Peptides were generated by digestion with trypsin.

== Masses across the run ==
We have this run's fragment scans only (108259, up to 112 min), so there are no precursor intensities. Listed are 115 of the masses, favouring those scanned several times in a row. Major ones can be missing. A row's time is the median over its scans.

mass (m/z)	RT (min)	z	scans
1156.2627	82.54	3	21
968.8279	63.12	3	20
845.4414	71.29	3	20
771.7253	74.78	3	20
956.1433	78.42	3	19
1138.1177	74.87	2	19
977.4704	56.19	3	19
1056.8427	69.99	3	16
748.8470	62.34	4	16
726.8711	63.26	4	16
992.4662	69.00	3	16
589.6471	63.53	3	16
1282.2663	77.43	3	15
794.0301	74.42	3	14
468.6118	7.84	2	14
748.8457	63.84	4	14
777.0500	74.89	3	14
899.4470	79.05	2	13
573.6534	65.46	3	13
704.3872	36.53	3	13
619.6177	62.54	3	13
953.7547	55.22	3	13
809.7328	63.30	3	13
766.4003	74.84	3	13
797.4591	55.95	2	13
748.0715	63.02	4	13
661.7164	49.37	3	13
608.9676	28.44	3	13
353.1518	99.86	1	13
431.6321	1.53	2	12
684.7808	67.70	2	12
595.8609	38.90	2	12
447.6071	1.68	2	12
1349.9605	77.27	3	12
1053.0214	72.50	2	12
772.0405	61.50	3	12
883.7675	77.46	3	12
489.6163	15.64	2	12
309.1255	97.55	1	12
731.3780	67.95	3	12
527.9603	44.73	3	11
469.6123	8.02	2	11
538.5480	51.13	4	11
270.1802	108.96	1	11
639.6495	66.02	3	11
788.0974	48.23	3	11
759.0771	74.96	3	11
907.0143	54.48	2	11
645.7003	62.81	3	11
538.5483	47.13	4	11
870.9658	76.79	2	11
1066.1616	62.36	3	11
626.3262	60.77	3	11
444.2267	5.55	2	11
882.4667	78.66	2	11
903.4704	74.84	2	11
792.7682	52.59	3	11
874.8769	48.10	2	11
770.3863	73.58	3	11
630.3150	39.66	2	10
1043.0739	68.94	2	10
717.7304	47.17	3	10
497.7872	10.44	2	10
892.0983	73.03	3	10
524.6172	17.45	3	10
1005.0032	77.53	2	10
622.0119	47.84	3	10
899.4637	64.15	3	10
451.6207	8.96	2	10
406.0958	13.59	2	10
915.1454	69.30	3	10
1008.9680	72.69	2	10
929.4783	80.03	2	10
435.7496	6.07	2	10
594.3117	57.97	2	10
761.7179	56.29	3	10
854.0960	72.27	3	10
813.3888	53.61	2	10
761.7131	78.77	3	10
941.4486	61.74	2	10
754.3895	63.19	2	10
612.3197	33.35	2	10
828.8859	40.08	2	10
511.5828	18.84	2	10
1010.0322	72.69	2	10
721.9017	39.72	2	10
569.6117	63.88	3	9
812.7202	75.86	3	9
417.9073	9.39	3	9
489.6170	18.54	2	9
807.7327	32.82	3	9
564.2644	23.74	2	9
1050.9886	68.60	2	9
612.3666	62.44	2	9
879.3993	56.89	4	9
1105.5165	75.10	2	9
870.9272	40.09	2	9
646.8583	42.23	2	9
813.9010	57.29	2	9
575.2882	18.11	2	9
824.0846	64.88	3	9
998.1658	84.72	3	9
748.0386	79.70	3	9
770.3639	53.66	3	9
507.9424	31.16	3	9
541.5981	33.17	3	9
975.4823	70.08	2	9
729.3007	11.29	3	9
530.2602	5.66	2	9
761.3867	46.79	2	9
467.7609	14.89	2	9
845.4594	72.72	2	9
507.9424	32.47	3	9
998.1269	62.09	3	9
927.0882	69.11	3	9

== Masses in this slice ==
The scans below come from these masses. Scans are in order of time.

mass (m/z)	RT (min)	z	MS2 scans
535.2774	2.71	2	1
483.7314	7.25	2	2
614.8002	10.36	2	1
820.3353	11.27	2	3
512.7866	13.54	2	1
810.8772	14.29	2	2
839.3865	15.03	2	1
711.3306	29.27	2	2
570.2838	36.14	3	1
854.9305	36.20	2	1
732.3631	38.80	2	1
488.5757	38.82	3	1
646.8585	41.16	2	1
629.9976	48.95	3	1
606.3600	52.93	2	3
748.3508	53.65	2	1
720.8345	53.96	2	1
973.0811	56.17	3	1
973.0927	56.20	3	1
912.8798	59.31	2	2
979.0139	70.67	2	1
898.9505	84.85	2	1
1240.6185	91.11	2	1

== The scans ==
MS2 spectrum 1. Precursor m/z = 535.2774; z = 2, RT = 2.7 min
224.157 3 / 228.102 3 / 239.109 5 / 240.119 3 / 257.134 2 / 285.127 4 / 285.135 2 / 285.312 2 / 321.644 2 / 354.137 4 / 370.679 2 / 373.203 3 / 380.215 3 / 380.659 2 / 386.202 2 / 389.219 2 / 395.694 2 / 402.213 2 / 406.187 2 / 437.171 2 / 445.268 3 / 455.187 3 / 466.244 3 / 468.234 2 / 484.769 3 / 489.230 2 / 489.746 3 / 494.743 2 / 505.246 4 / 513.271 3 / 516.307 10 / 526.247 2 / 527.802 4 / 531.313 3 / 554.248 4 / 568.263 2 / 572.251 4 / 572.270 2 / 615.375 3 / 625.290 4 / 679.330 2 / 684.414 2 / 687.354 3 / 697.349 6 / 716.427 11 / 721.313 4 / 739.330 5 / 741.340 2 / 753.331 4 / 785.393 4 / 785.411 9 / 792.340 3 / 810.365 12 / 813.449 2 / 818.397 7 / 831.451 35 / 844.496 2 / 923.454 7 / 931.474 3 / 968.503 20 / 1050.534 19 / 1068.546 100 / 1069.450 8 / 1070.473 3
Peptide call: THDTVANALK
Certainty: 0.99
Ion assignments:
224.157 3 = ? / 228.102 3 = ? / 239.109 5 = b2 / 240.119 3 = ? / 257.134 2 = ? / 285.127 4 = ? / 285.135 2 = ? / 285.312 2 = ? / 321.644 2 = ? / 354.137 4 = b3 / 370.679 2 = ? / 373.203 3 = ? / 380.215 3 = ? / 380.659 2 = ? / 386.202 2 = internal-TVAN / 389.219 2 = ? / 395.694 2 = ? / 402.213 2 = ? / 406.187 2 = ? / 437.171 2 = b4-H2O / 445.268 3 = y4 / 455.187 3 = b4 / 466.244 3 = ? / 468.234 2 = ? / 484.769 3 = y9 2+ / 489.230 2 = ? / 489.746 3 = ? / 494.743 2 = ? / 505.246 4 = ? / 513.271 3 = ? / 516.307 10 = y5 / 526.247 2 = ? / 527.802 4 = ? / 531.313 3 = ? / 554.248 4 = b5 / 568.263 2 = ? / 572.251 4 = ? / 572.270 2 = ? / 615.375 3 = y6 / 625.290 4 = b6 / 679.330 2 = ? / 684.414 2 = ? / 687.354 3 = ? / 697.349 6 = ? / 716.427 11 = y7 / 721.313 4 = b7-H2O / 739.330 5 = b7 / 741.340 2 = ? / 753.331 4 = ? / 785.393 4 = ? / 785.411 9 = ? / 792.340 3 = b8-H2O / 810.365 12 = b8 / 813.449 2 = y8-H2O / 818.397 7 = ? / 831.451 35 = y8 / 844.496 2 = ? / 923.454 7 = b9 / 931.474 3 = ? / 968.503 20 = y9 / 1050.534 19 = ? / 1068.546 100 = ? / 1069.450 8 = ? / 1070.473 3 = ?

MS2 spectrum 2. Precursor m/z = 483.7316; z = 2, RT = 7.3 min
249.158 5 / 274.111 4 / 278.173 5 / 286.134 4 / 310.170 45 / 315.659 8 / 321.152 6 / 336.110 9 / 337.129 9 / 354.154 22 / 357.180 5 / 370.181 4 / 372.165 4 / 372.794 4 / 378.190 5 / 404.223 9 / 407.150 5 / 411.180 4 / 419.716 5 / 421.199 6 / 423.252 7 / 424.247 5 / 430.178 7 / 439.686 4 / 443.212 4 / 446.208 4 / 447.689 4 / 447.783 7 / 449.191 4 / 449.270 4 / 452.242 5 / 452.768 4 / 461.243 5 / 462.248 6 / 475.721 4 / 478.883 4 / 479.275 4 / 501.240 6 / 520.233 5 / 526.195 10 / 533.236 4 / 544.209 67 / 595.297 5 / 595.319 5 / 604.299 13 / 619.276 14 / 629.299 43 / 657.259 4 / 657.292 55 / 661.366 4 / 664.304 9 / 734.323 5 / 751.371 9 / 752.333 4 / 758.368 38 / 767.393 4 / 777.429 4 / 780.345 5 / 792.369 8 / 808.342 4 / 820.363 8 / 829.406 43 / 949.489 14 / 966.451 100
Peptide call: HAYGDIYK
Certainty: 0.99
Ion assignments:
249.158 5 = ? / 274.111 4 = ? / 278.173 5 = ? / 286.134 4 = ? / 310.170 45 = ? / 315.659 8 = ? / 321.152 6 = ? / 336.110 9 = ? / 337.129 9 = ? / 354.154 22 = b3-H2O / 357.180 5 = ? / 370.181 4 = ? / 372.165 4 = b3 / 372.794 4 = ? / 378.190 5 = ? / 404.223 9 = ? / 407.150 5 = ? / 411.180 4 = b4-H2O / 419.716 5 = ? / 421.199 6 = ? / 423.252 7 = y3 / 424.247 5 = ? / 430.178 7 = ? / 439.686 4 = ? / 443.212 4 = ? / 446.208 4 = ? / 447.689 4 = ? / 447.783 7 = ? / 449.191 4 = ? / 449.270 4 = ? / 452.242 5 = ? / 452.768 4 = ? / 461.243 5 = ? / 462.248 6 = ? / 475.721 4 = ? / 478.883 4 = ? / 479.275 4 = ? / 501.240 6 = ? / 520.233 5 = ? / 526.195 10 = b5-H2O / 533.236 4 = ? / 544.209 67 = b5 / 595.297 5 = ? / 595.319 5 = y5 / 604.299 13 = ? / 619.276 14 = ? / 629.299 43 = a6 / 657.259 4 = ? / 657.292 55 = b6 / 661.366 4 = ? / 664.304 9 = ? / 734.323 5 = ? / 751.371 9 = ? / 752.333 4 = ? / 758.368 38 = y6 / 767.393 4 = ? / 777.429 4 = ? / 780.345 5 = ? / 792.369 8 = a7 / 808.342 4 = ? / 820.363 8 = b7 / 829.406 43 = y7 / 949.489 14 = ? / 966.451 100 = ?

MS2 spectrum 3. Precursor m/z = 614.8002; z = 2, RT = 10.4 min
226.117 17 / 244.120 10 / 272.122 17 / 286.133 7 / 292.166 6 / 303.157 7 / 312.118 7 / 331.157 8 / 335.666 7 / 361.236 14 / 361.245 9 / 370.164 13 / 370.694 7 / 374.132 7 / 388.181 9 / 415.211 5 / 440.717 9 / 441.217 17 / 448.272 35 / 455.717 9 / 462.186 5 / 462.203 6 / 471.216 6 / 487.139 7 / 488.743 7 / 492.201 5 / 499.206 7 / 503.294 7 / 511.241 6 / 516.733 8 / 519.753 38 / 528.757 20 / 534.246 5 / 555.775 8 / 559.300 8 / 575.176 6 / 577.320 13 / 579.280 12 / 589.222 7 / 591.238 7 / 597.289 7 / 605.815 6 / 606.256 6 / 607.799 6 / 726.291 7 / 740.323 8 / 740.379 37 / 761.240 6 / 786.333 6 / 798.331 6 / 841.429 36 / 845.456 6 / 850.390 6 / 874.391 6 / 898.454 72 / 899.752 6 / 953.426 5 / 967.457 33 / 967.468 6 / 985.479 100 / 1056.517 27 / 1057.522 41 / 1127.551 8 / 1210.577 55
Peptide call: TAASGTYESTLK
Certainty: 0.99
Ion assignments:
226.117 17 = b3-H2O / 244.120 10 = ? / 272.122 17 = ? / 286.133 7 = ? / 292.166 6 = ? / 303.157 7 = ? / 312.118 7 = ? / 331.157 8 = b4 / 335.666 7 = ? / 361.236 14 = ? / 361.245 9 = y3 / 370.164 13 = ? / 370.694 7 = y6 2+ / 374.132 7 = ? / 388.181 9 = b5 / 415.211 5 = ? / 440.717 9 = y8-H2O 2+ / 441.217 17 = y8-NH3 2+ / 448.272 35 = y4 / 455.717 9 = ? / 462.186 5 = ? / 462.203 6 = ? / 471.216 6 = b6-H2O / 487.139 7 = ? / 488.743 7 = ? / 492.201 5 = ? / 499.206 7 = ? / 503.294 7 = ? / 511.241 6 = ? / 516.733 8 = ? / 519.753 38 = y10-H2O 2+ / 528.757 20 = y10 2+ / 534.246 5 = ? / 555.775 8 = y11-NH3 2+ / 559.300 8 = y5-H2O / 575.176 6 = ? / 577.320 13 = y5 / 579.280 12 = ? / 589.222 7 = ? / 591.238 7 = ? / 597.289 7 = ? / 605.815 6 = ? / 606.256 6 = ? / 607.799 6 = ? / 726.291 7 = ? / 740.323 8 = ? / 740.379 37 = y6 / 761.240 6 = ? / 786.333 6 = ? / 798.331 6 = ? / 841.429 36 = y7 / 845.456 6 = ? / 850.390 6 = ? / 874.391 6 = ? / 898.454 72 = y8 / 899.752 6 = ? / 953.426 5 = ? / 967.457 33 = ? / 967.468 6 = y9-H2O / 985.479 100 = y9 / 1056.517 27 = y10 / 1057.522 41 = ? / 1127.551 8 = y11 / 1210.577 55 = ?

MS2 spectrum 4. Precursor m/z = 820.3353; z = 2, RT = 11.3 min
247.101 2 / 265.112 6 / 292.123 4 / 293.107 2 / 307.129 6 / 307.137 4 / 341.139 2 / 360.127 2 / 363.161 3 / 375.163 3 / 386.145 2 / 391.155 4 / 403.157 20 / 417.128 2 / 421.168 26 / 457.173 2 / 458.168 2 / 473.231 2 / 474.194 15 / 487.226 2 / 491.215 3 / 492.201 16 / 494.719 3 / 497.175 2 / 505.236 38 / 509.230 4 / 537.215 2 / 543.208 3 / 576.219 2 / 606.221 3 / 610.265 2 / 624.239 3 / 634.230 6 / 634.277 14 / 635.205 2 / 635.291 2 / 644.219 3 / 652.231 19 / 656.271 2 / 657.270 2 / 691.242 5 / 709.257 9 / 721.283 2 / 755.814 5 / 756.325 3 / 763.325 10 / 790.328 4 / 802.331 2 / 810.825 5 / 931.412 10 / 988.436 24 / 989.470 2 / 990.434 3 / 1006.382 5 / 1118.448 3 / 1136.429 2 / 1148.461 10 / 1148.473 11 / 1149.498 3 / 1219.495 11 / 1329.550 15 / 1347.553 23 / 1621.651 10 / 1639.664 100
Peptide call: EYQAC[Carbamidomethyl]GPAEEPTC[Carbamidomethyl]K
Certainty: 0.99
Ion assignments:
247.101 2 = ? / 265.112 6 = a2 / 292.123 4 = ? / 293.107 2 = b2 / 307.129 6 = ? / 307.137 4 = y2 / 341.139 2 = ? / 360.127 2 = internal-QAC[Carbamidomethyl] / 363.161 3 = internal-YQA / 375.163 3 = ? / 386.145 2 = internal-AC[Carbamidomethyl]GP / 391.155 4 = y3-NH3 / 403.157 20 = b3-H2O / 417.128 2 = ? / 421.168 26 = b3 / 457.173 2 = ? / 458.168 2 = ? / 473.231 2 = ? / 474.194 15 = b4-H2O / 487.226 2 = y4-H2O / 491.215 3 = ? / 492.201 16 = b4 / 494.719 3 = y9 2+ / 497.175 2 = ? / 505.236 38 = y4 / 509.230 4 = ? / 537.215 2 = ? / 543.208 3 = ? / 576.219 2 = ? / 606.221 3 = ? / 610.265 2 = y11 2+ / 624.239 3 = a5 / 634.230 6 = b5-H2O / 634.277 14 = y5 / 635.205 2 = b5-NH3 / 635.291 2 = ? / 644.219 3 = ? / 652.231 19 = b5 / 656.271 2 = ? / 657.270 2 = ? / 691.242 5 = b6-H2O / 709.257 9 = b6 / 721.283 2 = ? / 755.814 5 = y13 2+ / 756.325 3 = ? / 763.325 10 = y6 / 790.328 4 = ? / 802.331 2 = ? / 810.825 5 = ? / 931.412 10 = y8 / 988.436 24 = y9 / 989.470 2 = ? / 990.434 3 = ? / 1006.382 5 = b9 / 1118.448 3 = ? / 1136.429 2 = ? / 1148.461 10 = ? / 1148.473 11 = y10 / 1149.498 3 = ? / 1219.495 11 = y11 / 1329.550 15 = y12-H2O / 1347.553 23 = y12 / 1621.651 10 = ? / 1639.664 100 = prec

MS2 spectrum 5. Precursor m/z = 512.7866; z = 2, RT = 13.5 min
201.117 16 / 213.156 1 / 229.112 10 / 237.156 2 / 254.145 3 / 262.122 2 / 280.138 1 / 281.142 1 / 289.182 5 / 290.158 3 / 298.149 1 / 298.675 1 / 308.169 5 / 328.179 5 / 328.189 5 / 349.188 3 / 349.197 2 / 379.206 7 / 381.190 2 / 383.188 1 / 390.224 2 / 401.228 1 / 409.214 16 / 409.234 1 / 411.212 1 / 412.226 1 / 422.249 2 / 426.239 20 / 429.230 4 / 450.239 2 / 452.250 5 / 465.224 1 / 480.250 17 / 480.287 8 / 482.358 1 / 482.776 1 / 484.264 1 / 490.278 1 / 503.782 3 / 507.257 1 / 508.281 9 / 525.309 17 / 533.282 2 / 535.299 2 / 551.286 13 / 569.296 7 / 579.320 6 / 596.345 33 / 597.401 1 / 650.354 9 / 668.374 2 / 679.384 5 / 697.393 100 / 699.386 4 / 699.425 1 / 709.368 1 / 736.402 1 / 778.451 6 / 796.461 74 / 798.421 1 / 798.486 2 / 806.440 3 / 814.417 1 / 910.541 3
Peptide call: DIVTAVHAAK
Certainty: 0.99
Ion assignments:
201.117 16 = ? / 213.156 1 = internal-IV / 229.112 10 = b2 / 237.156 2 = ? / 254.145 3 = ? / 262.122 2 = ? / 280.138 1 = internal-HAA / 281.142 1 = ? / 289.182 5 = y3 / 290.158 3 = y6-NH3 2+ / 298.149 1 = ? / 298.675 1 = y6 2+ / 308.169 5 = internal-AVH / 328.179 5 = ? / 328.189 5 = b3 / 349.188 3 = ? / 349.197 2 = y7 2+ / 379.206 7 = internal-AVHA / 381.190 2 = ? / 383.188 1 = ? / 390.224 2 = y8-NH3 2+ / 401.228 1 = ? / 409.214 16 = y4-NH3 / 409.234 1 = ? / 411.212 1 = b4-H2O / 412.226 1 = ? / 422.249 2 = ? / 426.239 20 = y4 / 429.230 4 = b4 / 450.239 2 = ? / 452.250 5 = ? / 465.224 1 = ? / 480.250 17 = ? / 480.287 8 = ? / 482.358 1 = ? / 482.776 1 = ? / 484.264 1 = ? / 490.278 1 = ? / 503.782 3 = prec-H2O 2+ / 507.257 1 = ? / 508.281 9 = y5-NH3 / 525.309 17 = y5 / 533.282 2 = ? / 535.299 2 = ? / 551.286 13 = ? / 569.296 7 = ? / 579.320 6 = y6-NH3 / 596.345 33 = y6 / 597.401 1 = ? / 650.354 9 = ? / 668.374 2 = ? / 679.384 5 = y7-H2O / 697.393 100 = y7 / 699.386 4 = ? / 699.425 1 = ? / 709.368 1 = ? / 736.402 1 = b7 / 778.451 6 = y8-H2O / 796.461 74 = y8 / 798.421 1 = ? / 798.486 2 = ? / 806.440 3 = ? / 814.417 1 = ? / 910.541 3 = ?

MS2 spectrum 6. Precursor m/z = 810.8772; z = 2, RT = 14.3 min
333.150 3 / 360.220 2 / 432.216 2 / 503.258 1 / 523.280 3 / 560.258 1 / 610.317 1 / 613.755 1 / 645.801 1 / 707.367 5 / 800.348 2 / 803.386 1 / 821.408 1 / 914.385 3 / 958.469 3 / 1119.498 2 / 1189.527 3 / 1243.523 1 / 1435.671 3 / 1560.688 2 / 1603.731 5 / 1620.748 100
Peptide call: ANFVAC[Carbamidomethyl]HNPSYVNK
Certainty: 0.99
Ion assignments:
333.150 3 = b3 / 360.220 2 = y3 / 432.216 2 = b4 / 503.258 1 = b5 / 523.280 3 = y4 / 560.258 1 = ? / 610.317 1 = y5 / 613.755 1 = ? / 645.801 1 = ? / 707.367 5 = y6 / 800.348 2 = b7 / 803.386 1 = y7-H2O / 821.408 1 = y7 / 914.385 3 = b8 / 958.469 3 = y8 / 1119.498 2 = ? / 1189.527 3 = y10 / 1243.523 1 = b11-H2O / 1435.671 3 = y12 / 1560.688 2 = ? / 1603.731 5 = ? / 1620.748 100 = prec

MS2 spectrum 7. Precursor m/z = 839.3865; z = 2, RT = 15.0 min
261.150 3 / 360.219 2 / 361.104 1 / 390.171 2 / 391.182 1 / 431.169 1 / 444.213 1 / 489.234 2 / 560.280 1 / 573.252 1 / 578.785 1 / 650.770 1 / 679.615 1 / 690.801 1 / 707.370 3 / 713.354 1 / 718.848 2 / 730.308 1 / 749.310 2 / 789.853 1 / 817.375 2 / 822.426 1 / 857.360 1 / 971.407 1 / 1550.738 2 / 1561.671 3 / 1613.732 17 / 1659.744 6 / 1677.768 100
Peptide call: [Carbamidomethyl]-ANFVAC[Carbamidomethyl]HNPSYVNK
Certainty: 0.35
Ion assignments:
261.150 3 = y2 / 360.219 2 = y3 / 361.104 1 = ? / 390.171 2 = b3 / 391.182 1 = ? / 431.169 1 = ? / 444.213 1 = ? / 489.234 2 = b4 / 560.280 1 = b5 / 573.252 1 = ? / 578.785 1 = ? / 650.770 1 = b11-H2O 2+ / 679.615 1 = ? / 690.801 1 = ? / 707.370 3 = y6 / 713.354 1 = ? / 718.848 2 = ? / 730.308 1 = ? / 749.310 2 = ? / 789.853 1 = ? / 817.375 2 = ? / 822.426 1 = ? / 857.360 1 = b7 / 971.407 1 = b8 / 1550.738 2 = ? / 1561.671 3 = ? / 1613.732 17 = ? / 1659.744 6 = ? / 1677.768 100 = prec

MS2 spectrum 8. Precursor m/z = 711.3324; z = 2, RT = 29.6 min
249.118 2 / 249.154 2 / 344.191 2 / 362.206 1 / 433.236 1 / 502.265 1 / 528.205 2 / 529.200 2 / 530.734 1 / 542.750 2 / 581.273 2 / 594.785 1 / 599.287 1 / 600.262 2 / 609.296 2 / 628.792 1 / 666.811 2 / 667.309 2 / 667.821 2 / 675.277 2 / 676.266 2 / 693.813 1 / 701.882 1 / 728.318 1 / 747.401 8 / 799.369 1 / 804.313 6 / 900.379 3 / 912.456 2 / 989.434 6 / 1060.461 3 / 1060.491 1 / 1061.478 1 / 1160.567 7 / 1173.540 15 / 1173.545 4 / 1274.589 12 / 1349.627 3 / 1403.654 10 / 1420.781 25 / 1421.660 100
Peptide call: FTLAGKEFHEGDA
Certainty: 0.99
Ion assignments:
249.118 2 = b2 / 249.154 2 = ? / 344.191 2 = b3-H2O / 362.206 1 = b3 / 433.236 1 = b4 / 502.265 1 = ? / 528.205 2 = y5 / 529.200 2 = ? / 530.734 1 = y10 2+ / 542.750 2 = ? / 581.273 2 = ? / 594.785 1 = ? / 599.287 1 = ? / 600.262 2 = ? / 609.296 2 = b11 2+ / 628.792 1 = y12-H2O 2+ / 666.811 2 = b12 2+ / 667.309 2 = b12 2+ M+1 / 667.821 2 = ? / 675.277 2 = y6 / 676.266 2 = ? / 693.813 1 = ? / 701.882 1 = ? / 728.318 1 = ? / 747.401 8 = b7 / 799.369 1 = ? / 804.313 6 = y7 / 900.379 3 = ? / 912.456 2 = ? / 989.434 6 = y9 / 1060.461 3 = y10 / 1060.491 1 = ? / 1061.478 1 = ? / 1160.567 7 = b10 / 1173.540 15 = ? / 1173.545 4 = y11 / 1274.589 12 = y12 / 1349.627 3 = ? / 1403.654 10 = ? / 1420.781 25 = ? / 1421.660 100 = prec

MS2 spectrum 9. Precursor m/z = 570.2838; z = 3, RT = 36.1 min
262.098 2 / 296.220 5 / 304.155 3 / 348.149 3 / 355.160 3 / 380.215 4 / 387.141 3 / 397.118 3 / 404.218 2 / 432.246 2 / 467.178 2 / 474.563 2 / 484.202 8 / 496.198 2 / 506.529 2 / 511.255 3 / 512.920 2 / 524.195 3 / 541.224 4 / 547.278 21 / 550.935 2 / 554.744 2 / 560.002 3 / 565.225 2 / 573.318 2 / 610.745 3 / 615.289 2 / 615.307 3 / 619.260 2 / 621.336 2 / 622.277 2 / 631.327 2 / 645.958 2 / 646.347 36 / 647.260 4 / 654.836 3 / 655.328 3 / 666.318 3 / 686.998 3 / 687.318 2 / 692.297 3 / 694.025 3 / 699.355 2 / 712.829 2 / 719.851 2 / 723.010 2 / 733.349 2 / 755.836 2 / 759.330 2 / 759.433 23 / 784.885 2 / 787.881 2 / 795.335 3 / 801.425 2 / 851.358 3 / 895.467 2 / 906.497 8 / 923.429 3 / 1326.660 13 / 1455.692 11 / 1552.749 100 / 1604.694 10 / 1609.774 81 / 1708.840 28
Peptide call: VGPEQEYFIVDREK
Certainty: 0.99
Ion assignments:
262.098 2 = ? / 296.220 5 = ? / 304.155 3 = ? / 348.149 3 = ? / 355.160 3 = internal-PEQ / 380.215 4 = y6 2+ / 387.141 3 = ? / 397.118 3 = ? / 404.218 2 = ? / 432.246 2 = ? / 467.178 2 = ? / 474.563 2 = ? / 484.202 8 = internal-PEQE / 496.198 2 = ? / 506.529 2 = ? / 511.255 3 = ? / 512.920 2 = ? / 524.195 3 = ? / 541.224 4 = ? / 547.278 21 = y4 / 550.935 2 = ? / 554.744 2 = ? / 560.002 3 = ? / 565.225 2 = ? / 573.318 2 = ? / 610.745 3 = ? / 615.289 2 = ? / 615.307 3 = ? / 619.260 2 = ? / 621.336 2 = ? / 622.277 2 = b6-H2O / 631.327 2 = ? / 645.958 2 = ? / 646.347 36 = y5 / 647.260 4 = internal-PEQEY / 654.836 3 = y10-H2O 2+ / 655.328 3 = y10-NH3 2+ / 666.318 3 = ? / 686.998 3 = ? / 687.318 2 = ? / 692.297 3 = ? / 694.025 3 = ? / 699.355 2 = ? / 712.829 2 = ? / 719.851 2 = ? / 723.010 2 = ? / 733.349 2 = ? / 755.836 2 = ? / 759.330 2 = ? / 759.433 23 = y6 / 784.885 2 = ? / 787.881 2 = ? / 795.335 3 = ? / 801.425 2 = ? / 851.358 3 = ? / 895.467 2 = ? / 906.497 8 = y7 / 923.429 3 = ? / 1326.660 13 = y10 / 1455.692 11 = y11 / 1552.749 100 = y12 / 1604.694 10 = ? / 1609.774 81 = y13 / 1708.840 28 = prec

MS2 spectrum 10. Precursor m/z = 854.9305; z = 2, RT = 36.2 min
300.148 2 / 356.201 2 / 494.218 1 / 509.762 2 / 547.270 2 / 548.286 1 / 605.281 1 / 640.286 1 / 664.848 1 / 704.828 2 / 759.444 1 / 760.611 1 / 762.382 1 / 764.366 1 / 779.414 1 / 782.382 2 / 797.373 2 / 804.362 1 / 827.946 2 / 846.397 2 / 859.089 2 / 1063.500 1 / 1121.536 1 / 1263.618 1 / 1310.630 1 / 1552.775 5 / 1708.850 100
Peptide call: VGPEQEYFIVDREK
Certainty: 0.75
Ion assignments:
300.148 2 = ? / 356.201 2 = ? / 494.218 1 = b5-NH3 / 509.762 2 = ? / 547.270 2 = ? / 548.286 1 = ? / 605.281 1 = ? / 640.286 1 = b6 / 664.848 1 = ? / 704.828 2 = ? / 759.444 1 = y6 / 760.611 1 = ? / 762.382 1 = ? / 764.366 1 = ? / 779.414 1 = ? / 782.382 2 = ? / 797.373 2 = ? / 804.362 1 = ? / 827.946 2 = ? / 846.397 2 = ? / 859.089 2 = ? / 1063.500 1 = b9 / 1121.536 1 = ? / 1263.618 1 = ? / 1310.630 1 = ? / 1552.775 5 = y12 / 1708.850 100 = prec

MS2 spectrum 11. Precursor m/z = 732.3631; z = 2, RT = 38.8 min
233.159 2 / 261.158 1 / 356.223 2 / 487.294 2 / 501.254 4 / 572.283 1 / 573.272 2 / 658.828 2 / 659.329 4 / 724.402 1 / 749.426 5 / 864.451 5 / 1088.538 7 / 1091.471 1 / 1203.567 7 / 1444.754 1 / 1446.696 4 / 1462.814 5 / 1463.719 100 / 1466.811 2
Peptide call: FLDSHDYVNVVR
Certainty: 0.99
Ion assignments:
233.159 2 = ? / 261.158 1 = b2 / 356.223 2 = y3-NH3 / 487.294 2 = y4 / 501.254 4 = y8 2+ / 572.283 1 = ? / 573.272 2 = ? / 658.828 2 = y11 2+ / 659.329 4 = ? / 724.402 1 = ? / 749.426 5 = y6 / 864.451 5 = y7 / 1088.538 7 = y9 / 1091.471 1 = b9 / 1203.567 7 = y10 / 1444.754 1 = ? / 1446.696 4 = ? / 1462.814 5 = ? / 1463.719 100 = prec / 1466.811 2 = ?

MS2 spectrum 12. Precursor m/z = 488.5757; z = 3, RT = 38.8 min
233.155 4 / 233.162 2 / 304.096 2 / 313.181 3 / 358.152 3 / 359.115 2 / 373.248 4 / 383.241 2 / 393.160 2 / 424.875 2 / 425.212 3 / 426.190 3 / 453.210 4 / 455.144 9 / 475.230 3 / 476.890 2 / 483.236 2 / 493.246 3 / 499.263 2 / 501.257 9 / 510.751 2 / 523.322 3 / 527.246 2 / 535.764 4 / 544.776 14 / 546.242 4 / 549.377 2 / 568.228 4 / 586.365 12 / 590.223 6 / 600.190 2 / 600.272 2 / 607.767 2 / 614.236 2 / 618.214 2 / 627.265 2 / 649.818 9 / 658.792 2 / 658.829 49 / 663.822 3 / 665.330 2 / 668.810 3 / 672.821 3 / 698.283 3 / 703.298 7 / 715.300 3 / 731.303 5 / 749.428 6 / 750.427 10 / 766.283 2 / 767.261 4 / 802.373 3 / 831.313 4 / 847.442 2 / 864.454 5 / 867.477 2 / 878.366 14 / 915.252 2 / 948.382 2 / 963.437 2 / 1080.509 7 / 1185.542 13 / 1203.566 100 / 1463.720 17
Same neutral mass as scan 11, in a different charge state and at about the same time. Recurring here: scan 11's y6, y7, y8 2+, y10 and y11 2+.
Peptide call: FLDSHDYVNVVR
Certainty: 0.99
Ion assignments:
233.155 4 = ? / 233.162 2 = a2 / 304.096 2 = ? / 313.181 3 = ? / 358.152 3 = b6 2+ / 359.115 2 = ? / 373.248 4 = y3 / 383.241 2 = ? / 393.160 2 = ? / 424.875 2 = ? / 425.212 3 = ? / 426.190 3 = ? / 453.210 4 = internal-LDSH / 455.144 9 = ? / 475.230 3 = ? / 476.890 2 = ? / 483.236 2 = ? / 493.246 3 = ? / 499.263 2 = ? / 501.257 9 = y8 2+ / 510.751 2 = ? / 523.322 3 = ? / 527.246 2 = ? / 535.764 4 = y9-H2O 2+ / 544.776 14 = y9 2+ / 546.242 4 = b9 2+ / 549.377 2 = ? / 568.228 4 = ? / 586.365 12 = y5 / 590.223 6 = ? / 600.190 2 = ? / 600.272 2 = b5 / 607.767 2 = ? / 614.236 2 = ? / 618.214 2 = ? / 627.265 2 = ? / 649.818 9 = y11-H2O 2+ / 658.792 2 = ? / 658.829 49 = y11 2+ / 663.822 3 = ? / 665.330 2 = ? / 668.810 3 = ? / 672.821 3 = ? / 698.283 3 = ? / 703.298 7 = ? / 715.300 3 = b6 / 731.303 5 = ? / 749.428 6 = y6 / 750.427 10 = ? / 766.283 2 = ? / 767.261 4 = ? / 802.373 3 = ? / 831.313 4 = ? / 847.442 2 = ? / 864.454 5 = y7 / 867.477 2 = ? / 878.366 14 = b7 / 915.252 2 = ? / 948.382 2 = ? / 963.437 2 = ? / 1080.509 7 = ? / 1185.542 13 = y10-H2O / 1203.566 100 = y10 / 1463.720 17 = prec

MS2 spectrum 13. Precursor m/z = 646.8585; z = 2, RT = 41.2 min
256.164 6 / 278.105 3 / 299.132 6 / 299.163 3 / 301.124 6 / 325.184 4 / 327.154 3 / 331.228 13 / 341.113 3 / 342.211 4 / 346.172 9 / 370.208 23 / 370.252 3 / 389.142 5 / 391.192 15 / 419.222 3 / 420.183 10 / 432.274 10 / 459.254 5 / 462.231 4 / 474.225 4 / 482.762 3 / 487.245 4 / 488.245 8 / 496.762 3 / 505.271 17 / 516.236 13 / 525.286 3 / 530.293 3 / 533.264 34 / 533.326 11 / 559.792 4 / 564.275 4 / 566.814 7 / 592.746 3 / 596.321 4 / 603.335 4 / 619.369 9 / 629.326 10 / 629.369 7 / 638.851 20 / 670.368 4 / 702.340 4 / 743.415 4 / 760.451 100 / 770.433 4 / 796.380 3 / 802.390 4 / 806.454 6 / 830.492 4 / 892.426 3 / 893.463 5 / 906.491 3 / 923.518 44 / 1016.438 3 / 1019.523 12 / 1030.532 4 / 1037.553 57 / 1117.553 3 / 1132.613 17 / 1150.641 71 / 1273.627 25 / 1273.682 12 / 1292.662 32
Peptide call: AALNYINTTLAK
Certainty: 0.99
Ion assignments:
256.164 6 = b3 / 278.105 3 = ? / 299.132 6 = ? / 299.163 3 = ? / 301.124 6 = ? / 325.184 4 = ? / 327.154 3 = ? / 331.228 13 = y3 / 341.113 3 = ? / 342.211 4 = a4 / 346.172 9 = ? / 370.208 23 = b4 / 370.252 3 = ? / 389.142 5 = ? / 391.192 15 = internal-LNY / 419.222 3 = ? / 420.183 10 = ? / 432.274 10 = y4 / 459.254 5 = ? / 462.231 4 = internal-ALNY / 474.225 4 = ? / 482.762 3 = ? / 487.245 4 = ? / 488.245 8 = ? / 496.762 3 = ? / 505.271 17 = a5 / 516.236 13 = b5-NH3 / 525.286 3 = ? / 530.293 3 = ? / 533.264 34 = b5 / 533.326 11 = y5 / 559.792 4 = ? / 564.275 4 = ? / 566.814 7 = y10-H2O 2+ / 592.746 3 = ? / 596.321 4 = ? / 603.335 4 = ? / 619.369 9 = ? / 629.326 10 = b6-NH3 / 629.369 7 = y6-H2O / 638.851 20 = ? / 670.368 4 = ? / 702.340 4 = ? / 743.415 4 = y7-NH3 / 760.451 100 = y7 / 770.433 4 = ? / 796.380 3 = ? / 802.390 4 = ? / 806.454 6 = ? / 830.492 4 = ? / 892.426 3 = ? / 893.463 5 = ? / 906.491 3 = y8-NH3 / 923.518 44 = y8 / 1016.438 3 = ? / 1019.523 12 = ? / 1030.532 4 = ? / 1037.553 57 = y9 / 1117.553 3 = ? / 1132.613 17 = y10-H2O / 1150.641 71 = y10 / 1273.627 25 = ? / 1273.682 12 = ? / 1292.662 32 = ?

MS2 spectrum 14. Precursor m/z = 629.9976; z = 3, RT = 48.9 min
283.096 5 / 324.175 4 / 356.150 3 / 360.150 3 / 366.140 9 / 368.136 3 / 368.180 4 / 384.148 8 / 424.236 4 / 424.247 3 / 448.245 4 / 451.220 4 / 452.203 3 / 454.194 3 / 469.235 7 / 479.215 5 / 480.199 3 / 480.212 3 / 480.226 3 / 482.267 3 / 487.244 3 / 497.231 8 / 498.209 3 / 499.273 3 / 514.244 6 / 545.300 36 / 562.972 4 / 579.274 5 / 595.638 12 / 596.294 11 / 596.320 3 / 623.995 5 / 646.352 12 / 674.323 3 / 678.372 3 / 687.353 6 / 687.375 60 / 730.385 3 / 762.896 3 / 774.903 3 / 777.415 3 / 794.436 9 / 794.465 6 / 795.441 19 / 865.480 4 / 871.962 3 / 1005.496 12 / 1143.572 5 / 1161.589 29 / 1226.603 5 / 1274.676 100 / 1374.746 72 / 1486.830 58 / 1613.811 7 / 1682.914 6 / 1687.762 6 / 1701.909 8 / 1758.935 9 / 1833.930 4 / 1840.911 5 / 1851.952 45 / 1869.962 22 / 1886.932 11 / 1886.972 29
Peptide call: EGNTLVLRPDFTPSVSR
Certainty: 0.99
Ion assignments:
283.096 5 = b3-H2O / 324.175 4 = ? / 356.150 3 = ? / 360.150 3 = internal-PDF / 366.140 9 = ? / 368.136 3 = ? / 368.180 4 = ? / 384.148 8 = b4-H2O / 424.236 4 = ? / 424.247 3 = ? / 448.245 4 = y4 / 451.220 4 = ? / 452.203 3 = ? / 454.194 3 = ? / 469.235 7 = ? / 479.215 5 = ? / 480.199 3 = ? / 480.212 3 = ? / 480.226 3 = ? / 482.267 3 = b9-NH3 2+ / 487.244 3 = ? / 497.231 8 = b5-H2O / 498.209 3 = b5-NH3 / 499.273 3 = ? / 514.244 6 = ? / 545.300 36 = y5 / 562.972 4 = ? / 579.274 5 = ? / 595.638 12 = ? / 596.294 11 = b6-H2O / 596.320 3 = ? / 623.995 5 = prec-H2O 3+ / 646.352 12 = y6 / 674.323 3 = ? / 678.372 3 = y12-H2O 2+ / 687.353 6 = ? / 687.375 60 = y12 2+ / 730.385 3 = ? / 762.896 3 = ? / 774.903 3 = ? / 777.415 3 = ? / 794.436 9 = y14 2+ / 794.465 6 = ? / 795.441 19 = ? / 865.480 4 = b8-H2O / 871.962 3 = ? / 1005.496 12 = y9 / 1143.572 5 = y10-H2O / 1161.589 29 = y10 / 1226.603 5 = ? / 1274.676 100 = y11 / 1374.746 72 = ? / 1486.830 58 = y13 / 1613.811 7 = ? / 1682.914 6 = ? / 1687.762 6 = ? / 1701.909 8 = y15 / 1758.935 9 = y16 / 1833.930 4 = ? / 1840.911 5 = ? / 1851.952 45 = ? / 1869.962 22 = ? / 1886.932 11 = ? / 1886.972 29 = ?

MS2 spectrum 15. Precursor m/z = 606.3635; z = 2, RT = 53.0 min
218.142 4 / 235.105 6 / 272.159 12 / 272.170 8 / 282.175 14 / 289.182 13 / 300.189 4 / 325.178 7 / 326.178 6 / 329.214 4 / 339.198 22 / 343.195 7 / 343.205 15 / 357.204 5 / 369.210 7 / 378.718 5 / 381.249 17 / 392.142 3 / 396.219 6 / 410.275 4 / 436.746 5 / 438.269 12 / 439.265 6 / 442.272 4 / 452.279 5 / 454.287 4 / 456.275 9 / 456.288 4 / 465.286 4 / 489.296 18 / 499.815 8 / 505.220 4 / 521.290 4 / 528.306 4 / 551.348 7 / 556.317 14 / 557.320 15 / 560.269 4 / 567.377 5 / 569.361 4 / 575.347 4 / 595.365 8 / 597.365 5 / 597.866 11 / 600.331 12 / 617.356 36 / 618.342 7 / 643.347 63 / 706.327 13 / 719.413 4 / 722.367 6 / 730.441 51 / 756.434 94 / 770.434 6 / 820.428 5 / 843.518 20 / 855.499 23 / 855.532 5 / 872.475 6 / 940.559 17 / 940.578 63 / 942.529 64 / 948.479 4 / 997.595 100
Peptide call: TLGPILQSIAAK
Certainty: 0.99
Ion assignments:
218.142 4 = ? / 235.105 6 = ? / 272.159 12 = b3 / 272.170 8 = ? / 282.175 14 = ? / 289.182 13 = y3 / 300.189 4 = ? / 325.178 7 = ? / 326.178 6 = ? / 329.214 4 = ? / 339.198 22 = ? / 343.195 7 = internal-SIAA / 343.205 15 = ? / 357.204 5 = y7-NH3 2+ / 369.210 7 = b4 / 378.718 5 = ? / 381.249 17 = internal-LGPI / 392.142 3 = ? / 396.219 6 = ? / 410.275 4 = ? / 436.746 5 = ? / 438.269 12 = ? / 439.265 6 = ? / 442.272 4 = ? / 452.279 5 = ? / 454.287 4 = ? / 456.275 9 = ? / 456.288 4 = ? / 465.286 4 = ? / 489.296 18 = y5 / 499.815 8 = ? / 505.220 4 = ? / 521.290 4 = ? / 528.306 4 = ? / 551.348 7 = ? / 556.317 14 = ? / 557.320 15 = ? / 560.269 4 = ? / 567.377 5 = ? / 569.361 4 = ? / 575.347 4 = ? / 595.365 8 = b6 / 597.365 5 = prec-H2O 2+ / 597.866 11 = prec-NH3 2+ / 600.331 12 = y6-NH3 / 617.356 36 = y6 / 618.342 7 = ? / 643.347 63 = ? / 706.327 13 = ? / 719.413 4 = ? / 722.367 6 = ? / 730.441 51 = y7 / 756.434 94 = ? / 770.434 6 = ? / 820.428 5 = ? / 843.518 20 = y8 / 855.499 23 = ? / 855.532 5 = ? / 872.475 6 = ? / 940.559 17 = ? / 940.578 63 = y9 / 942.529 64 = ? / 948.479 4 = ? / 997.595 100 = y10

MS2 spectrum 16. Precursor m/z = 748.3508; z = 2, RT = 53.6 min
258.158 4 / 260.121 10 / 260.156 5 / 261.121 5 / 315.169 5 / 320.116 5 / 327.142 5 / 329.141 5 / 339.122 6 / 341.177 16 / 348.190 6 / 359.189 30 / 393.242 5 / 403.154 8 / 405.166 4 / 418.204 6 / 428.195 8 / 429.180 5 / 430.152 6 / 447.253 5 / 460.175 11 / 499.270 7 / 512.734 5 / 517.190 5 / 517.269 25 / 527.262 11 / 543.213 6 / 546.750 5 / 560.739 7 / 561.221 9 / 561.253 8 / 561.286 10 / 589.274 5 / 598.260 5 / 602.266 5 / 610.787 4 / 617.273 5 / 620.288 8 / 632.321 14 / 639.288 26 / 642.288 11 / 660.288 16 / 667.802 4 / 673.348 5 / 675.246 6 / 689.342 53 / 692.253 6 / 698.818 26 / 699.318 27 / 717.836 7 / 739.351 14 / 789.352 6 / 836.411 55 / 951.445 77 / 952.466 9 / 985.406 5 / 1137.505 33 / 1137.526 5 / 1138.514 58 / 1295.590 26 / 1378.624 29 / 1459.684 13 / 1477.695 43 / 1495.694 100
Peptide call: VTGTWDFGADDALK
Certainty: 0.99
Ion assignments:
258.158 4 = ? / 260.121 10 = internal-TGT / 260.156 5 = ? / 261.121 5 = ? / 315.169 5 = ? / 320.116 5 = ? / 327.142 5 = ? / 329.141 5 = ? / 339.122 6 = ? / 341.177 16 = b4-H2O / 348.190 6 = ? / 359.189 30 = b4 / 393.242 5 = ? / 403.154 8 = ? / 405.166 4 = ? / 418.204 6 = ? / 428.195 8 = ? / 429.180 5 = ? / 430.152 6 = ? / 447.253 5 = ? / 460.175 11 = ? / 499.270 7 = ? / 512.734 5 = ? / 517.190 5 = ? / 517.269 25 = ? / 527.262 11 = b5-H2O / 543.213 6 = ? / 546.750 5 = ? / 560.739 7 = y10-NH3 2+ / 561.221 9 = ? / 561.253 8 = ? / 561.286 10 = y5 / 589.274 5 = ? / 598.260 5 = ? / 602.266 5 = ? / 610.787 4 = y11-H2O 2+ / 617.273 5 = ? / 620.288 8 = ? / 632.321 14 = y6 / 639.288 26 = y12-H2O 2+ / 642.288 11 = b6-H2O / 660.288 16 = b6 / 667.802 4 = ? / 673.348 5 = ? / 675.246 6 = ? / 689.342 53 = y7 / 692.253 6 = ? / 698.818 26 = y13 2+ / 699.318 27 = y13 2+ M+1 / 717.836 7 = ? / 739.351 14 = prec-H2O 2+ / 789.352 6 = b7-H2O / 836.411 55 = y8 / 951.445 77 = y9 / 952.466 9 = ? / 985.406 5 = ? / 1137.505 33 = ? / 1137.526 5 = y10 / 1138.514 58 = ? / 1295.590 26 = y12 / 1378.624 29 = y13-H2O / 1459.684 13 = ? / 1477.695 43 = ? / 1495.694 100 = prec

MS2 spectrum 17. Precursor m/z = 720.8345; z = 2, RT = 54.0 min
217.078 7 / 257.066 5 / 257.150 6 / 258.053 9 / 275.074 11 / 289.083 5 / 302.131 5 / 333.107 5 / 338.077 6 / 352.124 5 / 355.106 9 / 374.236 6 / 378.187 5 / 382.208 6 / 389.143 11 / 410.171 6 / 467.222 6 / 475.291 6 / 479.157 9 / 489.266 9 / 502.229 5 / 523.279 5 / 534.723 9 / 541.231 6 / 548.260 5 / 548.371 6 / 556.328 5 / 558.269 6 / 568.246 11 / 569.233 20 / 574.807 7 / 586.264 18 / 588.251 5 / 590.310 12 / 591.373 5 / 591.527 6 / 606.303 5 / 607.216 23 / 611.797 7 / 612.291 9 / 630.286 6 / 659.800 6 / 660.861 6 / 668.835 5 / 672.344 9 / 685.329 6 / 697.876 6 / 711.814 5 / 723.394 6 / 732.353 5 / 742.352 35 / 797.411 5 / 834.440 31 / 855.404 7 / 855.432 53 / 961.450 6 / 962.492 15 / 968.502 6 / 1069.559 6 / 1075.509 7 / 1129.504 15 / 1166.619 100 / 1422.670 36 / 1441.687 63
Peptide call: C[Carbamidomethyl]NPTLLGYEFAR
Certainty: 0.90
Ion assignments:
217.078 7 = ? / 257.066 5 = b2-H2O / 257.150 6 = ? / 258.053 9 = b2-NH3 / 275.074 11 = ? / 289.083 5 = ? / 302.131 5 = ? / 333.107 5 = ? / 338.077 6 = ? / 352.124 5 = ? / 355.106 9 = b3-NH3 / 374.236 6 = ? / 378.187 5 = ? / 382.208 6 = ? / 389.143 11 = ? / 410.171 6 = ? / 467.222 6 = ? / 475.291 6 = ? / 479.157 9 = ? / 489.266 9 = ? / 502.229 5 = ? / 523.279 5 = ? / 534.723 9 = ? / 541.231 6 = ? / 548.260 5 = ? / 548.371 6 = ? / 556.328 5 = ? / 558.269 6 = a5 / 568.246 11 = b5-H2O / 569.233 20 = b5-NH3 / 574.807 7 = y10-H2O 2+ / 586.264 18 = b5 / 588.251 5 = ? / 590.310 12 = ? / 591.373 5 = ? / 591.527 6 = ? / 606.303 5 = ? / 607.216 23 = ? / 611.797 7 = ? / 612.291 9 = ? / 630.286 6 = ? / 659.800 6 = ? / 660.861 6 = ? / 668.835 5 = ? / 672.344 9 = ? / 685.329 6 = y5 / 697.876 6 = ? / 711.814 5 = ? / 723.394 6 = ? / 732.353 5 = ? / 742.352 35 = y6 / 797.411 5 = ? / 834.440 31 = ? / 855.404 7 = ? / 855.432 53 = y7 / 961.450 6 = ? / 962.492 15 = ? / 968.502 6 = ? / 1069.559 6 = y9 / 1075.509 7 = ? / 1129.504 15 = ? / 1166.619 100 = y10 / 1422.670 36 = ? / 1441.687 63 = ?

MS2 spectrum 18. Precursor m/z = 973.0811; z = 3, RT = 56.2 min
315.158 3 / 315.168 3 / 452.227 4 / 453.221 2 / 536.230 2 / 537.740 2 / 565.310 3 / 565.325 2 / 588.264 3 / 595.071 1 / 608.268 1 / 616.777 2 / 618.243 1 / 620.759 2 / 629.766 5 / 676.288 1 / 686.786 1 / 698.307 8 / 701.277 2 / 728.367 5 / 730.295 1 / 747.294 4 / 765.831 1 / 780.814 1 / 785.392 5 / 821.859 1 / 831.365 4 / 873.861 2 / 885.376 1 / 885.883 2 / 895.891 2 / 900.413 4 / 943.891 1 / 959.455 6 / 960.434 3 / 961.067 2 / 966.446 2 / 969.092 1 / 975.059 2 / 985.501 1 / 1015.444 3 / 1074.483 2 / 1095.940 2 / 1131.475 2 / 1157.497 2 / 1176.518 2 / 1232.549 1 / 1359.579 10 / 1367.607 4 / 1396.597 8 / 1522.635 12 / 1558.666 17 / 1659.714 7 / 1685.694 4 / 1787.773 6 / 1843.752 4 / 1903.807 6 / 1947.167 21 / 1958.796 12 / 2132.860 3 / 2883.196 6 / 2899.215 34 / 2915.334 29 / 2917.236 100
Peptide call: DNMKEELVDTGYYTQDDDGYLHPAQ
Certainty: 0.99
Ion assignments:
315.158 3 = ? / 315.168 3 = y3 / 452.227 4 = y4 / 453.221 2 = ? / 536.230 2 = ? / 537.740 2 = b9 2+ / 565.310 3 = y5 / 565.325 2 = ? / 588.264 3 = b10 2+ / 595.071 1 = ? / 608.268 1 = b11-NH3 2+ / 616.777 2 = b11 2+ / 618.243 1 = ? / 620.759 2 = y11-H2O 2+ / 629.766 5 = y11 2+ / 676.288 1 = ? / 686.786 1 = ? / 698.307 8 = b12 2+ / 701.277 2 = ? / 728.367 5 = y6 / 730.295 1 = ? / 747.294 4 = b6 / 765.831 1 = ? / 780.814 1 = ? / 785.392 5 = y7 / 821.859 1 = b14-NH3 2+ / 831.365 4 = ? / 873.861 2 = ? / 885.376 1 = b15-H2O 2+ / 885.883 2 = b15-NH3 2+ / 895.891 2 = ? / 900.413 4 = y8 / 943.891 1 = ? / 959.455 6 = b8 / 960.434 3 = ? / 961.067 2 = ? / 966.446 2 = ? / 969.092 1 = ? / 975.059 2 = ? / 985.501 1 = ? / 1015.444 3 = y9 / 1074.483 2 = b9 / 1095.940 2 = ? / 1131.475 2 = ? / 1157.497 2 = b10-H2O / 1176.518 2 = ? / 1232.549 1 = b11 / 1359.579 10 = y12 / 1367.607 4 = ? / 1396.597 8 = ? / 1522.635 12 = y13 / 1558.666 17 = b13 / 1659.714 7 = b14 / 1685.694 4 = y14 / 1787.773 6 = b15 / 1843.752 4 = y16 / 1903.807 6 = ? / 1947.167 21 = ? / 1958.796 12 = y17 / 2132.860 3 = b18 / 2883.196 6 = ? / 2899.215 34 = ? / 2915.334 29 = ? / 2917.236 100 = prec

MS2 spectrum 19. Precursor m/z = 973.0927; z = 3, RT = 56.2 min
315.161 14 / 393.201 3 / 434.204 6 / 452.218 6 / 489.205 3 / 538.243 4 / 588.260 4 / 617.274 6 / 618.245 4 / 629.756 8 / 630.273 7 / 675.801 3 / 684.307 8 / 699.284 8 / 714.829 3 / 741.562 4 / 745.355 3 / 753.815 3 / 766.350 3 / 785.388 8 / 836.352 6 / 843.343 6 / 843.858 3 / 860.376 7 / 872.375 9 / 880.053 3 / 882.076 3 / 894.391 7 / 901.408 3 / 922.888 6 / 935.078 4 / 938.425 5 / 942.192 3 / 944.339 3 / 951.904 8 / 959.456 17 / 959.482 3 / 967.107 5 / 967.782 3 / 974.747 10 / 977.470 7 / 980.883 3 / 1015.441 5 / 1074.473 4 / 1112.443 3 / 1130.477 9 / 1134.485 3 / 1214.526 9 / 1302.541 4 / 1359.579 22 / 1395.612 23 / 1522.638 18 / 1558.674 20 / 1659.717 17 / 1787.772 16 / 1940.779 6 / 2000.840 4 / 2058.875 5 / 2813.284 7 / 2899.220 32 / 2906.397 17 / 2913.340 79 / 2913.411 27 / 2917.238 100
Same precursor as scan 18 and at about the same time. Recurring here: that scan's b14, b15, y3, y4, y7, y9, y12 and y13.
Peptide call: DNMKEELVDTGYYTQDDDGYLHPAQ
Certainty: 0.90
Ion assignments:
315.161 14 = y3 / 393.201 3 = y7 2+ / 434.204 6 = ? / 452.218 6 = y4 / 489.205 3 = b4 / 538.243 4 = ? / 588.260 4 = b10 2+ / 617.274 6 = ? / 618.245 4 = b5 / 629.756 8 = ? / 630.273 7 = ? / 675.801 3 = ? / 684.307 8 = ? / 699.284 8 = ? / 714.829 3 = ? / 741.562 4 = ? / 745.355 3 = ? / 753.815 3 = ? / 766.350 3 = ? / 785.388 8 = y7 / 836.352 6 = ? / 843.343 6 = y14 2+ / 843.858 3 = ? / 860.376 7 = b7 / 872.375 9 = ? / 880.053 3 = ? / 882.076 3 = ? / 894.391 7 = b15 2+ / 901.408 3 = ? / 922.888 6 = ? / 935.078 4 = ? / 938.425 5 = ? / 942.192 3 = ? / 944.339 3 = ? / 951.904 8 = b16 2+ / 959.456 17 = b8 / 959.482 3 = ? / 967.107 5 = ? / 967.782 3 = ? / 974.747 10 = ? / 977.470 7 = ? / 980.883 3 = ? / 1015.441 5 = y9 / 1074.473 4 = b9 / 1112.443 3 = y10-H2O / 1130.477 9 = y10 / 1134.485 3 = ? / 1214.526 9 = b11-H2O / 1302.541 4 = ? / 1359.579 22 = y12 / 1395.612 23 = b12 / 1522.638 18 = y13 / 1558.674 20 = b13 / 1659.717 17 = b14 / 1787.772 16 = b15 / 1940.779 6 = y17-H2O / 2000.840 4 = b17-NH3 / 2058.875 5 = ? / 2813.284 7 = ? / 2899.220 32 = ? / 2906.397 17 = ? / 2913.340 79 = ? / 2913.411 27 = ? / 2917.238 100 = prec

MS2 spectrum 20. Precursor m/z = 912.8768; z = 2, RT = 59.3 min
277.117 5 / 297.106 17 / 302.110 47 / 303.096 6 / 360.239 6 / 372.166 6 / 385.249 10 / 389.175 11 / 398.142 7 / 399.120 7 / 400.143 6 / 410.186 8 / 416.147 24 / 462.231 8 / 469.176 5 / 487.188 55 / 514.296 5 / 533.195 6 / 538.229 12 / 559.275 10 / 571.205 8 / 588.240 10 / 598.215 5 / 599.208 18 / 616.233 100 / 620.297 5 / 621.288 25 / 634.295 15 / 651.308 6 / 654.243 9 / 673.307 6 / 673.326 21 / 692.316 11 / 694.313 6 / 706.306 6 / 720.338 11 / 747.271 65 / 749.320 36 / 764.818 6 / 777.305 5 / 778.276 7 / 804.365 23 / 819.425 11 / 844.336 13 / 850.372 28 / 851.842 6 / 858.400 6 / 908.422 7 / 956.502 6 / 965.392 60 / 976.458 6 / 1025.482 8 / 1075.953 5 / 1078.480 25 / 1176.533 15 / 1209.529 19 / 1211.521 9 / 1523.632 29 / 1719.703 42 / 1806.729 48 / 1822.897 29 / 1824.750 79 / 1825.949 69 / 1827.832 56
Peptide call: DWNAEMLDTDDC[Carbamidomethyl]LAR
Certainty: 0.99
Ion assignments:
277.117 5 = ? / 297.106 17 = ? / 302.110 47 = b2 / 303.096 6 = ? / 360.239 6 = ? / 372.166 6 = internal-WNA / 385.249 10 = ? / 389.175 11 = ? / 398.142 7 = b3-H2O / 399.120 7 = b3-NH3 / 400.143 6 = ? / 410.186 8 = ? / 416.147 24 = b3 / 462.231 8 = ? / 469.176 5 = b4-H2O / 487.188 55 = b4 / 514.296 5 = ? / 533.195 6 = ? / 538.229 12 = ? / 559.275 10 = ? / 571.205 8 = ? / 588.240 10 = a5 / 598.215 5 = b5-H2O / 599.208 18 = b5-NH3 / 616.233 100 = b5 / 620.297 5 = ? / 621.288 25 = ? / 634.295 15 = y5 / 651.308 6 = ? / 654.243 9 = ? / 673.307 6 = ? / 673.326 21 = ? / 692.316 11 = ? / 694.313 6 = ? / 706.306 6 = ? / 720.338 11 = ? / 747.271 65 = b6 / 749.320 36 = y6 / 764.818 6 = ? / 777.305 5 = ? / 778.276 7 = ? / 804.365 23 = ? / 819.425 11 = ? / 844.336 13 = ? / 850.372 28 = y7 / 851.842 6 = ? / 858.400 6 = ? / 908.422 7 = ? / 956.502 6 = ? / 965.392 60 = y8 / 976.458 6 = ? / 1025.482 8 = ? / 1075.953 5 = ? / 1078.480 25 = y9 / 1176.533 15 = ? / 1209.529 19 = y10 / 1211.521 9 = ? / 1523.632 29 = y13 / 1719.703 42 = ? / 1806.729 48 = ? / 1822.897 29 = ? / 1824.750 79 = prec / 1825.949 69 = ? / 1827.832 56 = ?

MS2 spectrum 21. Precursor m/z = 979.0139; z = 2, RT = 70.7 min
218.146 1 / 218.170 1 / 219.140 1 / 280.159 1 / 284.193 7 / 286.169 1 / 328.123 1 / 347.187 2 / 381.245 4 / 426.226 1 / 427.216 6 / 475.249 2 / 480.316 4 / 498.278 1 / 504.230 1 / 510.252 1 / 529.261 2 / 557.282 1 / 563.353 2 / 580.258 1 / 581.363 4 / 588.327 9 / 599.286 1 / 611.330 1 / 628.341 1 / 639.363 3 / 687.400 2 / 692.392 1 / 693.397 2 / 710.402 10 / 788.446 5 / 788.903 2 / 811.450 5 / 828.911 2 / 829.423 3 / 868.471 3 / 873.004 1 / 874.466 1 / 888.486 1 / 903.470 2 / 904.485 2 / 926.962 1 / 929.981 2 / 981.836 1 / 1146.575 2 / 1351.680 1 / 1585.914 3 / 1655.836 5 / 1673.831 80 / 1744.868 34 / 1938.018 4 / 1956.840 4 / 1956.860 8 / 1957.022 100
Peptide call: VLAPVTETGWDTVLQEAK
Certainty: 0.99
Ion assignments:
218.146 1 = y2 / 218.170 1 = ? / 219.140 1 = ? / 280.159 1 = ? / 284.193 7 = b3 / 286.169 1 = ? / 328.123 1 = ? / 347.187 2 = y3 / 381.245 4 = b4 / 426.226 1 = ? / 427.216 6 = internal-PVTE / 475.249 2 = y4 / 480.316 4 = b5 / 498.278 1 = ? / 504.230 1 = ? / 510.252 1 = ? / 529.261 2 = ? / 557.282 1 = ? / 563.353 2 = b6-H2O / 580.258 1 = ? / 581.363 4 = b6 / 588.327 9 = y5 / 599.286 1 = ? / 611.330 1 = ? / 628.341 1 = ? / 639.363 3 = ? / 687.400 2 = y6 / 692.392 1 = b7-H2O / 693.397 2 = ? / 710.402 10 = b7 / 788.446 5 = y7 / 788.903 2 = y14 2+ / 811.450 5 = b8 / 828.911 2 = y15-NH3 2+ / 829.423 3 = ? / 868.471 3 = b9 / 873.004 1 = ? / 874.466 1 = ? / 888.486 1 = ? / 903.470 2 = y8 / 904.485 2 = ? / 926.962 1 = ? / 929.981 2 = ? / 981.836 1 = ? / 1146.575 2 = y10 / 1351.680 1 = b13-H2O / 1585.914 3 = ? / 1655.836 5 = y15-H2O / 1673.831 80 = y15 / 1744.868 34 = y16 / 1938.018 4 = ? / 1956.840 4 = ? / 1956.860 8 = ? / 1957.022 100 = prec

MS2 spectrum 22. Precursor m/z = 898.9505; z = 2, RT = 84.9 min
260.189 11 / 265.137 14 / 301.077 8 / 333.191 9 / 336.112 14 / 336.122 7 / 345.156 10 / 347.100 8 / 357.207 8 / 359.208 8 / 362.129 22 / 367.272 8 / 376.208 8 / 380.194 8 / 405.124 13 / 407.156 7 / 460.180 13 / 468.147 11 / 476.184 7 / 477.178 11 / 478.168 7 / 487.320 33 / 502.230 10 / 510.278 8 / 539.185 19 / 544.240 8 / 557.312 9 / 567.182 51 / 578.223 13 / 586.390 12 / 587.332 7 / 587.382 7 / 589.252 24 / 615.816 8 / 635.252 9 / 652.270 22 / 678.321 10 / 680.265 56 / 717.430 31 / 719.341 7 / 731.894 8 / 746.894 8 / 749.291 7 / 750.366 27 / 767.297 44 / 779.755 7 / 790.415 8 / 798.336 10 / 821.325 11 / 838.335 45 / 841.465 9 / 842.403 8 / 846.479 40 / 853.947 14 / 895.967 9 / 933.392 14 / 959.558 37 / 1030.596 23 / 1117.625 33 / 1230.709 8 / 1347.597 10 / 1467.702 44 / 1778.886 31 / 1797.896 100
Peptide call: GYDC[Carbamidomethyl]ALSAIEMVNLIK
Certainty: 0.99
Ion assignments:
260.189 11 = ? / 265.137 14 = ? / 301.077 8 = ? / 333.191 9 = ? / 336.112 14 = ? / 336.122 7 = b3 / 345.156 10 = internal-C[Carbamidomethyl]AL / 347.100 8 = internal-DC[Carbamidomethyl]A / 357.207 8 = ? / 359.208 8 = ? / 362.129 22 = ? / 367.272 8 = ? / 376.208 8 = ? / 380.194 8 = ? / 405.124 13 = ? / 407.156 7 = ? / 460.180 13 = ? / 468.147 11 = ? / 476.184 7 = ? / 477.178 11 = ? / 478.168 7 = ? / 487.320 33 = y4 / 502.230 10 = ? / 510.278 8 = ? / 539.185 19 = ? / 544.240 8 = ? / 557.312 9 = ? / 567.182 51 = b5 / 578.223 13 = ? / 586.390 12 = y5 / 587.332 7 = ? / 587.382 7 = ? / 589.252 24 = ? / 615.816 8 = ? / 635.252 9 = ? / 652.270 22 = a6 / 678.321 10 = ? / 680.265 56 = b6 / 717.430 31 = y6 / 719.341 7 = ? / 731.894 8 = ? / 746.894 8 = ? / 749.291 7 = b7-H2O / 750.366 27 = ? / 767.297 44 = b7 / 779.755 7 = ? / 790.415 8 = ? / 798.336 10 = ? / 821.325 11 = ? / 838.335 45 = b8 / 841.465 9 = ? / 842.403 8 = ? / 846.479 40 = y7 / 853.947 14 = ? / 895.967 9 = ? / 933.392 14 = ? / 959.558 37 = y8 / 1030.596 23 = y9 / 1117.625 33 = y10 / 1230.709 8 = y11 / 1347.597 10 = ? / 1467.702 44 = ? / 1778.886 31 = ? / 1797.896 100 = ?

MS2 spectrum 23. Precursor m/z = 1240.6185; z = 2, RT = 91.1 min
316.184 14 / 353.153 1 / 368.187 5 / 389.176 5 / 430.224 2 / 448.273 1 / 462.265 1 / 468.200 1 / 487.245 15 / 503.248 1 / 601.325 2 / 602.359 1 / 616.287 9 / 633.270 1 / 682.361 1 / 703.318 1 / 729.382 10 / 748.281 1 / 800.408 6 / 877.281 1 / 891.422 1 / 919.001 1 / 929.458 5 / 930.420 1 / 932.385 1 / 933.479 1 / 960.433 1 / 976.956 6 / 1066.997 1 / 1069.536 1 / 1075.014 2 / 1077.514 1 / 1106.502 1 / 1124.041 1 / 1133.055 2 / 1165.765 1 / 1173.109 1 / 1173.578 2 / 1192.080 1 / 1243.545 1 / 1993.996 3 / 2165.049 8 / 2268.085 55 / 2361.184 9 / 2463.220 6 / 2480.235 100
Peptide call: VLPYQQDDFKGLFEALEGNPVT
Certainty: 0.99
Ion assignments:
316.184 14 = y3 / 353.153 1 = ? / 368.187 5 = internal-GNPV / 389.176 5 = internal-PYQ / 430.224 2 = y4 / 448.273 1 = ? / 462.265 1 = ? / 468.200 1 = ? / 487.245 15 = y5 / 503.248 1 = ? / 601.325 2 = b5 / 602.359 1 = ? / 616.287 9 = y6 / 633.270 1 = ? / 682.361 1 = ? / 703.318 1 = ? / 729.382 10 = b6 / 748.281 1 = ? / 800.408 6 = y8 / 877.281 1 = ? / 891.422 1 = ? / 919.001 1 = ? / 929.458 5 = y9 / 930.420 1 = ? / 932.385 1 = ? / 933.479 1 = ? / 960.433 1 = ? / 976.956 6 = ? / 1066.997 1 = ? / 1069.536 1 = ? / 1075.014 2 = ? / 1077.514 1 = y19-NH3 2+ / 1106.502 1 = b9 / 1124.041 1 = ? / 1133.055 2 = ? / 1165.765 1 = ? / 1173.109 1 = ? / 1173.578 2 = ? / 1192.080 1 = ? / 1243.545 1 = ? / 1993.996 3 = b17 / 2165.049 8 = b19 / 2268.085 55 = y20 / 2361.184 9 = b21 / 2463.220 6 = ? / 2480.235 100 = ?

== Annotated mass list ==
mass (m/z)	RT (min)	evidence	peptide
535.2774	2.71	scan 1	THDTVANALK
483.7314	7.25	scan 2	HAYGDIYK
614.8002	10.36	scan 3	TAASGTYESTLK
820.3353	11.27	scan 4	EYQAC[Carbamidomethyl]GPAEEPTC[Carbamidomethyl]K
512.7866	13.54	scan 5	DIVTAVHAAK
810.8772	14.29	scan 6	ANFVAC[Carbamidomethyl]HNPSYVNK
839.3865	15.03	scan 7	[Carbamidomethyl]-ANFVAC[Carbamidomethyl]HNPSYVNK (only a guess)
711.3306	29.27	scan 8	FTLAGKEFHEGDA
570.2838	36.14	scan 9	VGPEQEYFIVDREK
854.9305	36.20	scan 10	VGPEQEYFIVDREK (uncertain)
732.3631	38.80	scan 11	FLDSHDYVNVVR
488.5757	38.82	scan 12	FLDSHDYVNVVR
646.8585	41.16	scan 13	AALNYINTTLAK
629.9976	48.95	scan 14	EGNTLVLRPDFTPSVSR
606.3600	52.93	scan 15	TLGPILQSIAAK
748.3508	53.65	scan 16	VTGTWDFGADDALK
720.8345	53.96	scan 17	C[Carbamidomethyl]NPTLLGYEFAR
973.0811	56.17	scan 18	DNMKEELVDTGYYTQDDDGYLHPAQ
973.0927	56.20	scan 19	DNMKEELVDTGYYTQDDDGYLHPAQ
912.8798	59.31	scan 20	DWNAEMLDTDDC[Carbamidomethyl]LAR
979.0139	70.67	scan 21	VLAPVTETGWDTVLQEAK
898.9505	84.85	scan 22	GYDC[Carbamidomethyl]ALSAIEMVNLIK
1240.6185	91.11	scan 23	VLPYQQDDFKGLFEALEGNPVT